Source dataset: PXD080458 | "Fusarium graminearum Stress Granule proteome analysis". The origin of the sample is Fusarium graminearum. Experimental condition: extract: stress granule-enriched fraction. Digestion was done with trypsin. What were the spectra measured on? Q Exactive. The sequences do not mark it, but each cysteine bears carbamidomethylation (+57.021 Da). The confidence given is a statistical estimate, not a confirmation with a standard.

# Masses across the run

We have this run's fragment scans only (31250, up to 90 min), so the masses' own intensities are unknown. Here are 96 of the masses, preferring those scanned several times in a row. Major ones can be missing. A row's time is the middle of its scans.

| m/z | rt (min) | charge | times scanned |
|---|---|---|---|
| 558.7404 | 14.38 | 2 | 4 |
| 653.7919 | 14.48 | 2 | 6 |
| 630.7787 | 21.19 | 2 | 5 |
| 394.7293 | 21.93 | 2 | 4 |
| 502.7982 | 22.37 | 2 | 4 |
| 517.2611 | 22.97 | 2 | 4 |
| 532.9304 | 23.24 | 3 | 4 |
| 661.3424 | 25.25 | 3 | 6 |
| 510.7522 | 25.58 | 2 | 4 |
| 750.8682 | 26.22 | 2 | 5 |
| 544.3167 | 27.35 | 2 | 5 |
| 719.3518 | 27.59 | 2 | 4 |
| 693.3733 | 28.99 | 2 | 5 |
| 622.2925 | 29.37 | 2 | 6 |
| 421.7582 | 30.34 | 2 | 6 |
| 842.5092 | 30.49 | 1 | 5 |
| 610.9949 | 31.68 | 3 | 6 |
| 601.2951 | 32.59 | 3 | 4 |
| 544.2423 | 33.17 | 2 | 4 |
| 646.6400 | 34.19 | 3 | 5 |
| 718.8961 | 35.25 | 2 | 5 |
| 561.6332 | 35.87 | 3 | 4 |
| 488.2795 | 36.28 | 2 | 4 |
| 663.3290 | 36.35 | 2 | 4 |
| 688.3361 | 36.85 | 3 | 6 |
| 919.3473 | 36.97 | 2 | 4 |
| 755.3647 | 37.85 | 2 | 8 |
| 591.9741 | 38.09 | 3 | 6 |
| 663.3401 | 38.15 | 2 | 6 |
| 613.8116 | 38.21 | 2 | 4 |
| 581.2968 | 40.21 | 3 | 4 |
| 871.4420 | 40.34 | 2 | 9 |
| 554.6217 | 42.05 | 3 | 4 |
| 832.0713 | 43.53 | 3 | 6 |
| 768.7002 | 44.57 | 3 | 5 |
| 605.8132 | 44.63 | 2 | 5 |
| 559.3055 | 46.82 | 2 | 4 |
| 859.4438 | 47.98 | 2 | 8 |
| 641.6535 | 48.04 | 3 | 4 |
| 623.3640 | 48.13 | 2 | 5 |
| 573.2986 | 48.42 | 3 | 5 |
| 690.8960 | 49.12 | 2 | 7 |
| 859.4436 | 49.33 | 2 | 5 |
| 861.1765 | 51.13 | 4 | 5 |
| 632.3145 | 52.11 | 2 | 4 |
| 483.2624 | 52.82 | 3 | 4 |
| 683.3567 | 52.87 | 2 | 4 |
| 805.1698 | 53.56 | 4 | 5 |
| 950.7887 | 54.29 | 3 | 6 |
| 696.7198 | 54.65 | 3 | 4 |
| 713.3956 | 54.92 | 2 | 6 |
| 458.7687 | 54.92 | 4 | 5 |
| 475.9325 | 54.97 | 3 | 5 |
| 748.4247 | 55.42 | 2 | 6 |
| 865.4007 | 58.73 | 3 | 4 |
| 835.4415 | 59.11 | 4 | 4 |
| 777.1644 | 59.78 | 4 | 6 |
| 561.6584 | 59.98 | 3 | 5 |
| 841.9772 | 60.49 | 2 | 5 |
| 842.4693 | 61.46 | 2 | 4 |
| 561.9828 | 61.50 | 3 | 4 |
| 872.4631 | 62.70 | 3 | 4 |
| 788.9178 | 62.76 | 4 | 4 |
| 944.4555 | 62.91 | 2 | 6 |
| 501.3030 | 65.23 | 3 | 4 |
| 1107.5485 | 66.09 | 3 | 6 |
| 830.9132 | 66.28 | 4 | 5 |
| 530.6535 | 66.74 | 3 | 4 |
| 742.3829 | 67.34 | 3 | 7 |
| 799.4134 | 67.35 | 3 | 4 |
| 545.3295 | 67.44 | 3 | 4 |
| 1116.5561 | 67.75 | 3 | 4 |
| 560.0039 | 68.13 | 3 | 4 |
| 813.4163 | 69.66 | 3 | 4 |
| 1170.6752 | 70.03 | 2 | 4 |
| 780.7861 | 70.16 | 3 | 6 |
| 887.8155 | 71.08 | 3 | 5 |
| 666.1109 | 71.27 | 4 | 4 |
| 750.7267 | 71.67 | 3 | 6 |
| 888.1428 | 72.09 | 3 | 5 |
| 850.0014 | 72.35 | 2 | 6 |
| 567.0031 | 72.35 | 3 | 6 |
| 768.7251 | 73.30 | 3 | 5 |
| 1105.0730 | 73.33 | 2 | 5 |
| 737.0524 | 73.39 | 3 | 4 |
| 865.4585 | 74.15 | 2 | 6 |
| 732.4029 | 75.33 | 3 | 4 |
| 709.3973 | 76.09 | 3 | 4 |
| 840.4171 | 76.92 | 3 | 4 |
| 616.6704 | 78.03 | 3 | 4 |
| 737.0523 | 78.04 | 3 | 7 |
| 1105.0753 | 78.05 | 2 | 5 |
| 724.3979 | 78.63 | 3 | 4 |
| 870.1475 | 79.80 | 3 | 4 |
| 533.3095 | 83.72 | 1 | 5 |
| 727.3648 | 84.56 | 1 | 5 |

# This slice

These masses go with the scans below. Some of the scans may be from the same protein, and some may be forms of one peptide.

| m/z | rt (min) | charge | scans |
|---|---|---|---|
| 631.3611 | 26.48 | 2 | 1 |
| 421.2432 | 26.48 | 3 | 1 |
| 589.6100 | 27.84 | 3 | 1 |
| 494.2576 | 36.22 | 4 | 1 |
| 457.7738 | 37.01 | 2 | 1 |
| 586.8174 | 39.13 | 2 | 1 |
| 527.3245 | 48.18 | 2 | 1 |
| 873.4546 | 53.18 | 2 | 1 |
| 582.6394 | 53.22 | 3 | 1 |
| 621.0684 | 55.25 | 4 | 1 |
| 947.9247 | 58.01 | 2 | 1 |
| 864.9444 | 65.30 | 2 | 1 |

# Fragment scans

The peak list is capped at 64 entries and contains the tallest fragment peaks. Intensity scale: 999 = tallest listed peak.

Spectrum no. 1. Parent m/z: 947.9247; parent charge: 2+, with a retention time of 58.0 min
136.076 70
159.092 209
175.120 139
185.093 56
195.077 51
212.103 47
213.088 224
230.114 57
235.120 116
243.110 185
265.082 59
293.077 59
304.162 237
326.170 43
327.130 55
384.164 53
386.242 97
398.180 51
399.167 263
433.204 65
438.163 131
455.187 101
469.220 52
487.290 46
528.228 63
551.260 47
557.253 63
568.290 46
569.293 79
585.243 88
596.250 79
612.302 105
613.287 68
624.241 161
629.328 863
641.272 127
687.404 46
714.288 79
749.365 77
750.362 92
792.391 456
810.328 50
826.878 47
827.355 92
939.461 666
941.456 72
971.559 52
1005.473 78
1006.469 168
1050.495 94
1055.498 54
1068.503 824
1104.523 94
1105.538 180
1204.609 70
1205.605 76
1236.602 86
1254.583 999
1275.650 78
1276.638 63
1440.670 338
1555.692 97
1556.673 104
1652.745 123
Likeliest peptide: AGNPDWWEFYPVEER 99%
Protein: Uncharacterized protein (FUG_LOCUS477522, A0A4E9EII6, Gibberella zeae)
Fragment matches:
175.12  y1
304.16  y2
433.20  y3
629.33  y5
792.39  y6
939.46  y7
1068.50  y8
1254.58  y9
1440.67  y10
1555.69  y11
1652.75  y12
826.88  y12^2
243.11  b3
455.19  b5
641.27  b6
827.36  b7
612.30  y5-NH3
1050.50  y8-H2O
438.16  b5-NH3
624.24  b6-NH3
810.33  b7-NH3
185.09  int. PD-CO
212.10  int. NP
213.09  int. PD
326.17  int. PVE
327.13  int. NPD
399.17  int. PDW
714.29  int. PDWWE
136.08  immonium Y
159.09  immonium W

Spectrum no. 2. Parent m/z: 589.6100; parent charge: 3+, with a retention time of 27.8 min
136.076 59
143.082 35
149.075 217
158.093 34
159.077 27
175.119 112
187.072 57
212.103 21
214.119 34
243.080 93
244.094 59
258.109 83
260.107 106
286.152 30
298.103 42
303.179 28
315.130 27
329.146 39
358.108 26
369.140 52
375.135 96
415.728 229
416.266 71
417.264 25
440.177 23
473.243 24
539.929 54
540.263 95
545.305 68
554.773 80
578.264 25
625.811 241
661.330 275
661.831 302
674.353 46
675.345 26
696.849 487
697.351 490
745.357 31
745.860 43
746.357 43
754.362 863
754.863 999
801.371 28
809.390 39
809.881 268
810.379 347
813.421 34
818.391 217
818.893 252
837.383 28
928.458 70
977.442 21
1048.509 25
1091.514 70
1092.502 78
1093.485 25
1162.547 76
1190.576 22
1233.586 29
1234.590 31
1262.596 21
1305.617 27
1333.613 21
Likeliest peptide: MQDAAAAYDREELGAR 99%
Protein: Uncharacterized protein (FUG_LOCUS477522, A0A4E9EII6, Gibberella zeae)
Fragment matches:
175.12  y1
303.18  y3
416.27  y4
545.31  y5
674.35  y6
415.73  y7^2
473.24  y8^2
554.77  y9^2
625.81  y11^2
661.33  y12^2
696.85  y13^2
754.36  y14^2
818.39  y15^2
260.11  b2
375.14  b3
1093.49  b10
158.09  y1-NH3
286.15  y3-NH3
813.42  y7-NH3
928.46  y8-NH3
1091.51  y9-NH3
1162.55  y10-NH3
1233.59  y11-NH3
745.36  y14-H2O^2
809.39  y15-H2O^2
809.88  y15-NH3^2
243.08  b2-NH3
358.11  b3-NH3
143.08  int. AA
159.08  int. DA-CO
187.07  int. DA
214.12  int. AAA
244.09  int. QD
258.11  int. DAA
315.13  int. QDA
329.15  int. DAAA
136.08  immonium Y
661.83  y12^2 isotope
697.35  y13^2 isotope
745.86  y14-H2O^2 isotope
746.36  y14-H2O^2 2nd isotope
754.86  y14^2 isotope
810.38  y15-NH3^2 isotope
818.89  y15^2 isotope
1234.59  y11-NH3 isotope

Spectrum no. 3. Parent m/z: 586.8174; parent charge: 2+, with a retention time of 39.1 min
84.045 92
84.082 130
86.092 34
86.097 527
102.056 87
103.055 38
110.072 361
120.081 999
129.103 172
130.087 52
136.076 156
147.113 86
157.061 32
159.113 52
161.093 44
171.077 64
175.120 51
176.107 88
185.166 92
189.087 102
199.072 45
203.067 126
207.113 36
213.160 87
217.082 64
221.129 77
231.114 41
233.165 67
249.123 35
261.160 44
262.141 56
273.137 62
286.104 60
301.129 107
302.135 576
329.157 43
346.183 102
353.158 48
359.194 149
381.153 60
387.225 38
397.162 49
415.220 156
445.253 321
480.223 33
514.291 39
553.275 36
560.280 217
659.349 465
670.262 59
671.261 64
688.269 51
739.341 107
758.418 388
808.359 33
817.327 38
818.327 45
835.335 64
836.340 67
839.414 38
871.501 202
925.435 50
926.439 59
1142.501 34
Likeliest peptide: SDVLVVDVGGGR 99%
Protein: Uncharacterized protein (FUG_LOCUS477522, A0A4E9EII6, Gibberella zeae)
Fragment matches:
175.12  y1
346.18  y4
445.25  y5
560.28  y6
659.35  y7
758.42  y8
871.50  y9
203.07  b2
302.14  b3
415.22  b4
514.29  b5
329.16  y4-NH3
387.23  a4
185.17  int. VL-CO
213.16  int. VL
86.10  immonium L/I

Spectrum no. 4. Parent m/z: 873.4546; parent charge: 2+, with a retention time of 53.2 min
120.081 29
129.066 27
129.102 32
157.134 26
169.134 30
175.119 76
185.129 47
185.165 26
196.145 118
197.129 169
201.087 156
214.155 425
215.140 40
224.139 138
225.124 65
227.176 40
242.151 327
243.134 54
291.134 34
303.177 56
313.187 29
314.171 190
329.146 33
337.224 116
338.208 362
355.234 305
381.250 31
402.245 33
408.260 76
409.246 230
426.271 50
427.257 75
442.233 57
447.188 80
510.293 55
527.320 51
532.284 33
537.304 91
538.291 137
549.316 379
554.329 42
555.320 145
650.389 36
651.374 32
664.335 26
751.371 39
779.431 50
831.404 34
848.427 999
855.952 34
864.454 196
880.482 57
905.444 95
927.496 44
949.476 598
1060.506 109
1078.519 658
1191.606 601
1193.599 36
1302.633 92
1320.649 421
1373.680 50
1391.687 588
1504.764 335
Likeliest peptide: QLLAELETPSDFVQR 99%
Protein: Uncharacterized protein (FUG_LOCUS477522, A0A4E9EII6, Gibberella zeae)
Fragment matches:
175.12  y1
303.18  y2
402.25  y3
549.32  y4
664.34  y5
751.37  y6
848.43  y7
949.48  y8
1078.52  y9
1191.61  y10
1320.65  y11
1391.69  y12
1504.76  y13
242.15  b2
355.23  b3
426.27  b4
555.32  b5
532.28  y4-NH3
831.40  y7-NH3
1060.51  y9-H2O
1302.63  y11-H2O
1373.68  y12-H2O
224.14  b2-H2O
225.12  b2-NH3
337.22  b3-H2O
338.21  b3-NH3
408.26  b4-H2O
409.25  b4-NH3
537.30  b5-H2O
538.29  b5-NH3
650.39  b6-H2O
651.37  b6-NH3
779.43  b7-H2O
880.48  b8-H2O
214.16  a2
527.32  a5
864.45  parent-H2O^2
157.13  int. LA-CO
185.13  int. LA
201.09  int. AE
215.14  int. EL-CO
227.18  int. LL
243.13  int. EL
314.17  int. LAE
427.26  int. LLAE
447.19  int. PSDF
120.08  immonium F

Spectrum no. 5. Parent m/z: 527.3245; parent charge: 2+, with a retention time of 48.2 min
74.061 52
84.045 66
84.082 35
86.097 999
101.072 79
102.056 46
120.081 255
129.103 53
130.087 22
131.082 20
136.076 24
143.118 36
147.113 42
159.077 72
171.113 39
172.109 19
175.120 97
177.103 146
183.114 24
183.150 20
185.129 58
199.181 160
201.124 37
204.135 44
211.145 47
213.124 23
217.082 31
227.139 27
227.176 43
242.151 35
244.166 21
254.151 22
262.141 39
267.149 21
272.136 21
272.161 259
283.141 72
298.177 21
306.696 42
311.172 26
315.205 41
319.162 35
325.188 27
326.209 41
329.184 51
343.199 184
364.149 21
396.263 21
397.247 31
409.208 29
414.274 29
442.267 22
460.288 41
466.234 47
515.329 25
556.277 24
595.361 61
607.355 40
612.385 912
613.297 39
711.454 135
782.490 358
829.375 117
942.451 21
Likeliest peptide: TGIAVPLLNR 99%
Protein: Uncharacterized protein (FUG_LOCUS477522, A0A4E9EII6, Gibberella zeae)
Fragment matches:
175.12  y1
515.33  y4
612.39  y5
306.70  y5^2
711.45  y6
782.49  y7
159.08  b2
272.16  b3
343.20  b4
442.27  b5
272.14  y2-NH3
595.36  y5-NH3
254.15  b3-H2O
325.19  b4-H2O
74.06  a1
131.08  a2
244.17  a3
315.21  a4
414.27  a5
143.12  int. GI-CO
171.11  int. GI
183.15  int. PL-CO
185.13  int. IA
211.15  int. PL
242.15  int. GIA
86.10  immonium L/I
Apparently also in the isolation window: LLSEFFDGK, 2+, precursor 528.27. Ions: y1 147.11, y2 204.14, b2 227.18, y3 319.16, y4 466.23, y5 613.30, y7 829.38

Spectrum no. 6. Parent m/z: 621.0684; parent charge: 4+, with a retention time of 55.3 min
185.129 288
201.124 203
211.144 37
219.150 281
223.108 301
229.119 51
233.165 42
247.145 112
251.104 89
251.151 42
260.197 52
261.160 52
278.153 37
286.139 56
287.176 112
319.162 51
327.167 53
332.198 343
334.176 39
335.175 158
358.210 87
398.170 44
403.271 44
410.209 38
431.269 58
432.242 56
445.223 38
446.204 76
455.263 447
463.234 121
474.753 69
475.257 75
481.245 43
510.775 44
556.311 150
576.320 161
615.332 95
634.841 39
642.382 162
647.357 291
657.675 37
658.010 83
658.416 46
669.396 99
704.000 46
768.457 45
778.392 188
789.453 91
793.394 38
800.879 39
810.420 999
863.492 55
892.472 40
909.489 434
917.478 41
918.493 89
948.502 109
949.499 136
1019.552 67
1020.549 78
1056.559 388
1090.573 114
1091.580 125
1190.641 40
Likeliest peptide: SYFLHSILHDWGTEHGVEILK 70%
Protein: Uncharacterized protein (FUG_LOCUS477522, A0A4E9EII6, Gibberella zeae), if the peptide is right
Fragment matches:
260.20  y2
658.42  y6
634.84  y11^2
917.48  y16^2
657.68  y17^3
251.10  b2
398.17  b3
223.11  a2
658.01  y17^3 isotope
Apparently also in the isolation window: RLDMVYLGAAVLTPPGGK, 3+, precursor 620.01. Ions: y4 358.21, y5 455.26, y6 556.31, b5 615.33, y7 669.40, b6 778.39, b8 948.50, b10 1090.57

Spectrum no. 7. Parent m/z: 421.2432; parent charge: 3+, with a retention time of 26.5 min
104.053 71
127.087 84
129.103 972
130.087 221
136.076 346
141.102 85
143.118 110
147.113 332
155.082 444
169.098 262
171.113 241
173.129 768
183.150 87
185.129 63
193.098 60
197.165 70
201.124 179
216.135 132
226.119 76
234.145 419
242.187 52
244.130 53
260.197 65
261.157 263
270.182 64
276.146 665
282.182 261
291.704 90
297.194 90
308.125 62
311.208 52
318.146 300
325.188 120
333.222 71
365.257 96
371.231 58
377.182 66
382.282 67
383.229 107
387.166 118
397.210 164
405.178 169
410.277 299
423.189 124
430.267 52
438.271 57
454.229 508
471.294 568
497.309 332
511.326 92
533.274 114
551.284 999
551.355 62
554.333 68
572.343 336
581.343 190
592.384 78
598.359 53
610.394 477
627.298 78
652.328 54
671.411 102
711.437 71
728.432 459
Likeliest peptide: SLKPALTPGYSK 99%
Protein: Uncharacterized protein (FUG_LOCUS477522, A0A4E9EII6, Gibberella zeae)
Fragment matches:
147.11  y1
234.15  y2
397.21  y3
454.23  y4
551.28  y5
276.15  y5^2
652.33  y6
201.12  b2
497.31  b5
610.39  b6
711.44  b7
129.10  y1-H2O
130.09  y1-NH3
216.14  y2-H2O
533.27  y5-H2O
311.21  b3-H2O
592.38  b6-H2O
173.13  a2
127.09  int. PG-CO
141.10  int. PA-CO
155.08  int. PG
169.10  int. PA
185.13  int. AL
242.19  int. LK
282.18  int. PAL
297.19  int. KPA
308.13  int. GYS
318.15  int. PGY
383.23  int. PALT
405.18  int. PGYS
410.28  int. LKPA
136.08  immonium Y

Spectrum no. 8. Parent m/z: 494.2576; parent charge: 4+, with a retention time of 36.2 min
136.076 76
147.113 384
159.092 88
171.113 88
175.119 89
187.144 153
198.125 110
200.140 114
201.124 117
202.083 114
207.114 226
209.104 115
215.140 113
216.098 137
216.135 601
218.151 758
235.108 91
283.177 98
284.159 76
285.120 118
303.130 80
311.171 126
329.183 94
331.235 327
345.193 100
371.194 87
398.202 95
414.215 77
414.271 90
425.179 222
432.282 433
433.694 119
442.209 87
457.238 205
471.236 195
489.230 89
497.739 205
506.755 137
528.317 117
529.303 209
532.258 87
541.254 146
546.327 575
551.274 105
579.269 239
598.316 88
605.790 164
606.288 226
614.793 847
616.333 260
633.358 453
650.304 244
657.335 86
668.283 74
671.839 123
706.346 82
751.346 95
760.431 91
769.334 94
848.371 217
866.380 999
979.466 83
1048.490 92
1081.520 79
Likeliest peptide: FSKPTGWHATDLSNTLAK 99%
Protein: Uncharacterized protein (FUG_LOCUS477522, A0A4E9EII6, Gibberella zeae)
Fragment matches:
147.11  y1
218.15  y2
331.24  y3
432.28  y4
546.33  y5
633.36  y6
235.11  b2
471.24  b8^2
506.76  b9^2
614.79  b11^2
200.14  y2-H2O
201.12  y2-NH3
414.27  y4-H2O
528.32  y5-H2O
529.30  y5-NH3
616.33  y6-NH3
345.19  b3-H2O
605.79  b11-H2O^2
207.11  a2
187.14  int. TL-CO
198.13  int. SK-H2O
202.08  int. SN
209.10  int. HA
215.14  int. TL
216.10  int. NT
216.14  int. SK
285.12  int. SNT-H2O
303.13  int. SNT
311.17  int. NTL-H2O
329.18  int. NTL
425.18  int. HATD
442.21  int. PTGW
579.27  int. PTGWH
650.30  int. PTGWHA
159.09  immonium W
606.29  b11-H2O^2 isotope

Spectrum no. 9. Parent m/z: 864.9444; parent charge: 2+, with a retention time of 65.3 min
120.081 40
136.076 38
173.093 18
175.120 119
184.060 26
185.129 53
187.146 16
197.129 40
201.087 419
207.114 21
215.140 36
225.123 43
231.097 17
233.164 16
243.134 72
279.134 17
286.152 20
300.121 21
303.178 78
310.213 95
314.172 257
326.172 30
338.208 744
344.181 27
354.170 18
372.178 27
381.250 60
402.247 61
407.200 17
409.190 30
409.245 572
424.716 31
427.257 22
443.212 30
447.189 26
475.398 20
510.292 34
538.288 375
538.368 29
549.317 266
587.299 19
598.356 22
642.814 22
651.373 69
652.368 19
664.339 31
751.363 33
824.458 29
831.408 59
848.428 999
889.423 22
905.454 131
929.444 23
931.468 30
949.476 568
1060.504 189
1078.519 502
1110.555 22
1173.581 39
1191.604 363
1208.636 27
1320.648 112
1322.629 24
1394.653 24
Compared with scan 4, this peptide measures about 17.02 Da lighter. Recurring here: scan 4's y3, y4, y5, y7, y8, y9, y10 and y11. Shifted by that mass: that scan's b2 to 225.12, b3 to 338.21, b4 to 409.25, b5 to 538.29.
Likeliest peptide: [Gln->pyro-Glu]-QLLAELETPSDFVQR 99%
Protein: Uncharacterized protein (FUG_LOCUS477522, A0A4E9EII6, Gibberella zeae)
Fragment matches:
175.12  y1
303.18  y2
402.25  y3
549.32  y4
664.34  y5
848.43  y7
424.72  y7^2
949.48  y8
1078.52  y9
1191.60  y10
1320.65  y11
225.12  b2
338.21  b3
409.25  b4
538.29  b5
651.37  b6
286.15  y2-NH3
831.41  y7-NH3
931.47  y8-H2O
1060.50  y9-H2O
587.30  y10-H2O^2
207.11  b2-H2O
197.13  a2
310.21  a3
381.25  a4
510.29  a5
173.09  int. AE-CO
185.13  int. LA
201.09  int. AE
215.14  int. EL-CO
231.10  int. ET
243.13  int. EL
300.12  int. PSD
314.17  int. LAE
326.17  int. LET-H2O
344.18  int. LET
372.18  int. ELE
427.26  int. LLAE
443.21  int. AELE
447.19  int. PSDF
120.08  immonium F

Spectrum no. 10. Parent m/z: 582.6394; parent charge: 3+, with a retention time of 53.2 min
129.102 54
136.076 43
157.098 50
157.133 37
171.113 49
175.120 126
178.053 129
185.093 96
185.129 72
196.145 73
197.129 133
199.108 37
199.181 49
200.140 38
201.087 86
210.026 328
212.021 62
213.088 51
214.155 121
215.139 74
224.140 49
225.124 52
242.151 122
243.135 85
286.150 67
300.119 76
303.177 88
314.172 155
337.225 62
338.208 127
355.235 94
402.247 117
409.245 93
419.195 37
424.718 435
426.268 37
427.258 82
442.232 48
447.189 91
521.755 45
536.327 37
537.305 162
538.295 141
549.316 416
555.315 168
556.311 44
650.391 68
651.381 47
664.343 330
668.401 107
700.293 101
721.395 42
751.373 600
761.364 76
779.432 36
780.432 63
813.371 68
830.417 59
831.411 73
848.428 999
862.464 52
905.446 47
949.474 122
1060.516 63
Same neutral mass as scan 4, at another charge and at about the same time. Recurring here: that scan's y1, y2, y3, y4, y5, y6, y7 and y8.
Likeliest peptide: QLLAELETPSDFVQR 99%
Protein: Uncharacterized protein (FUG_LOCUS477522, A0A4E9EII6, Gibberella zeae)
Fragment matches:
175.12  y1
303.18  y2
402.25  y3
549.32  y4
664.34  y5
751.37  y6
848.43  y7
424.72  y7^2
949.47  y8
242.15  b2
355.24  b3
426.27  b4
555.32  b5
668.40  b6
286.15  y2-NH3
830.42  y7-H2O
1060.52  y9-H2O
224.14  b2-H2O
225.12  b2-NH3
337.23  b3-H2O
338.21  b3-NH3
409.25  b4-NH3
537.31  b5-H2O
650.39  b6-H2O
779.43  b7-H2O
214.16  a2
157.10  int. PS-CO
157.13  int. LA-CO
171.11  int. TP-CO
185.09  int. PS
185.13  int. LA
199.11  int. TP
201.09  int. AE
215.14  int. EL-CO
243.14  int. EL
300.12  int. PSD
314.17  int. LAE
427.26  int. LLAE
447.19  int. PSDF

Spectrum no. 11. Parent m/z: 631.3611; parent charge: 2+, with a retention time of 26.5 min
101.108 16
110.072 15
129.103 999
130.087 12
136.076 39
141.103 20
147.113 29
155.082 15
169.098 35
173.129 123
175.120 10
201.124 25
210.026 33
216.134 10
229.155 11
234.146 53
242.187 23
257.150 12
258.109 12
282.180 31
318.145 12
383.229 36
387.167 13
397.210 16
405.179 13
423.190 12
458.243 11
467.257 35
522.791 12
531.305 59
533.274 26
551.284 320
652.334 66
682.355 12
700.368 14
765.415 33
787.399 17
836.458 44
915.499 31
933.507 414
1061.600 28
Same neutral mass as scan 7, at another charge and at about the same time. Recurring here: that scan's b2, y1, y2, y3, y5 and y6.
Likeliest peptide: SLKPALTPGYSK 99%
Protein: Uncharacterized protein (FUG_LOCUS477522, A0A4E9EII6, Gibberella zeae)
Fragment matches:
147.11  y1
234.15  y2
397.21  y3
551.28  y5
652.33  y6
765.42  y7
836.46  y8
933.51  y9
467.26  y9^2
1061.60  y10
531.31  y10^2
201.12  b2
129.10  y1-H2O
130.09  y1-NH3
216.13  y2-H2O
533.27  y5-H2O
915.50  y9-H2O
522.79  y10-NH3^2
173.13  a2
141.10  int. PA-CO
155.08  int. PG
169.10  int. PA
242.19  int. LK
282.18  int. PAL
318.15  int. PGY
383.23  int. PALT
405.18  int. PGYS
101.11  immonium K
136.08  immonium Y

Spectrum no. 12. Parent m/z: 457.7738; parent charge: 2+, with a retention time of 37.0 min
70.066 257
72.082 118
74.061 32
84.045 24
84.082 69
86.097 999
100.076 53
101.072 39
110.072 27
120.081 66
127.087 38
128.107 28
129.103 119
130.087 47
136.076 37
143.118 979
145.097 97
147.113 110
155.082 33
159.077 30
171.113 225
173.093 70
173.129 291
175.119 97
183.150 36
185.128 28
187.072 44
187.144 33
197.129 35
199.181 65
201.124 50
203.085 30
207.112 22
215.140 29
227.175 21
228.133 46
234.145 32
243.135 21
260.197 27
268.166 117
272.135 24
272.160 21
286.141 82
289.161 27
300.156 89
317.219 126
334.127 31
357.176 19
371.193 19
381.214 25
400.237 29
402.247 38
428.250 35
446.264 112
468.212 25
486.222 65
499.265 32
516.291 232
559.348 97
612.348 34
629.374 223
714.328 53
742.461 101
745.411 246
Likeliest peptide: ATLLNLNR 99%
Protein: Uncharacterized protein (FUG_LOCUS477522, A0A4E9EII6, Gibberella zeae)
Fragment matches:
175.12  y1
289.16  y2
402.25  y3
516.29  y4
629.37  y5
742.46  y6
173.09  b2
272.14  y2-NH3
499.27  y4-NH3
612.35  y5-NH3
155.08  b2-H2O
268.17  b3-H2O
145.10  a2
74.06  immonium T
86.10  immonium L/I
Apparently also in the isolation window: GLDAIEGIK, 2+, precursor 458.26. Ions: y1 147.11, b2 171.11, y2 260.20, b3 286.14, y3 317.22, b4 357.18, y4 446.26, y5 559.35, y7 745.41

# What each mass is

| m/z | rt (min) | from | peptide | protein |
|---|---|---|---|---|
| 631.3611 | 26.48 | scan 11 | SLKPALTPGYSK | Uncharacterized protein (A0A4E9EII6) |
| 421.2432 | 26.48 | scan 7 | SLKPALTPGYSK | Uncharacterized protein (A0A4E9EII6) |
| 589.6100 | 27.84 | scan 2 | MQDAAAAYDREELGAR | Uncharacterized protein (A0A4E9EII6) |
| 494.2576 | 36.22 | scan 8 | FSKPTGWHATDLSNTLAK | Uncharacterized protein (A0A4E9EII6) |
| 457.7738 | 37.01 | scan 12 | ATLLNLNR | Uncharacterized protein (A0A4E9EII6) |
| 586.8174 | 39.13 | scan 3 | SDVLVVDVGGGR | Uncharacterized protein (A0A4E9EII6) |
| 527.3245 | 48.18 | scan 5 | TGIAVPLLNR | Uncharacterized protein (A0A4E9EII6) |
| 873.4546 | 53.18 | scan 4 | QLLAELETPSDFVQR | Uncharacterized protein (A0A4E9EII6) |
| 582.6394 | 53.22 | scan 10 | QLLAELETPSDFVQR | Uncharacterized protein (A0A4E9EII6) |
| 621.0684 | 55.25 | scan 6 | SYFLHSILHDWGTEHGVEILK (uncertain) | Uncharacterized protein (A0A4E9EII6), if the peptide is right |
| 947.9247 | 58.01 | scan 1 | AGNPDWWEFYPVEER | Uncharacterized protein (A0A4E9EII6) |
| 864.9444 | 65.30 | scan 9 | [Gln->pyro-Glu]-QLLAELETPSDFVQR | Uncharacterized protein (A0A4E9EII6) |

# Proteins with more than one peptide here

- Scans 1, 2, 3, 4, 5, 7, 8, 9, 10, 11 and 12: 8 peptides of Uncharacterized protein (FUG_LOCUS477522, A0A4E9EII6, Gibberella zeae). These scans cover residues 10-48, 88-97, 110-127, 200-214, 224-235 and 309-320 of its 395 residues. Scan 6 may belong here too.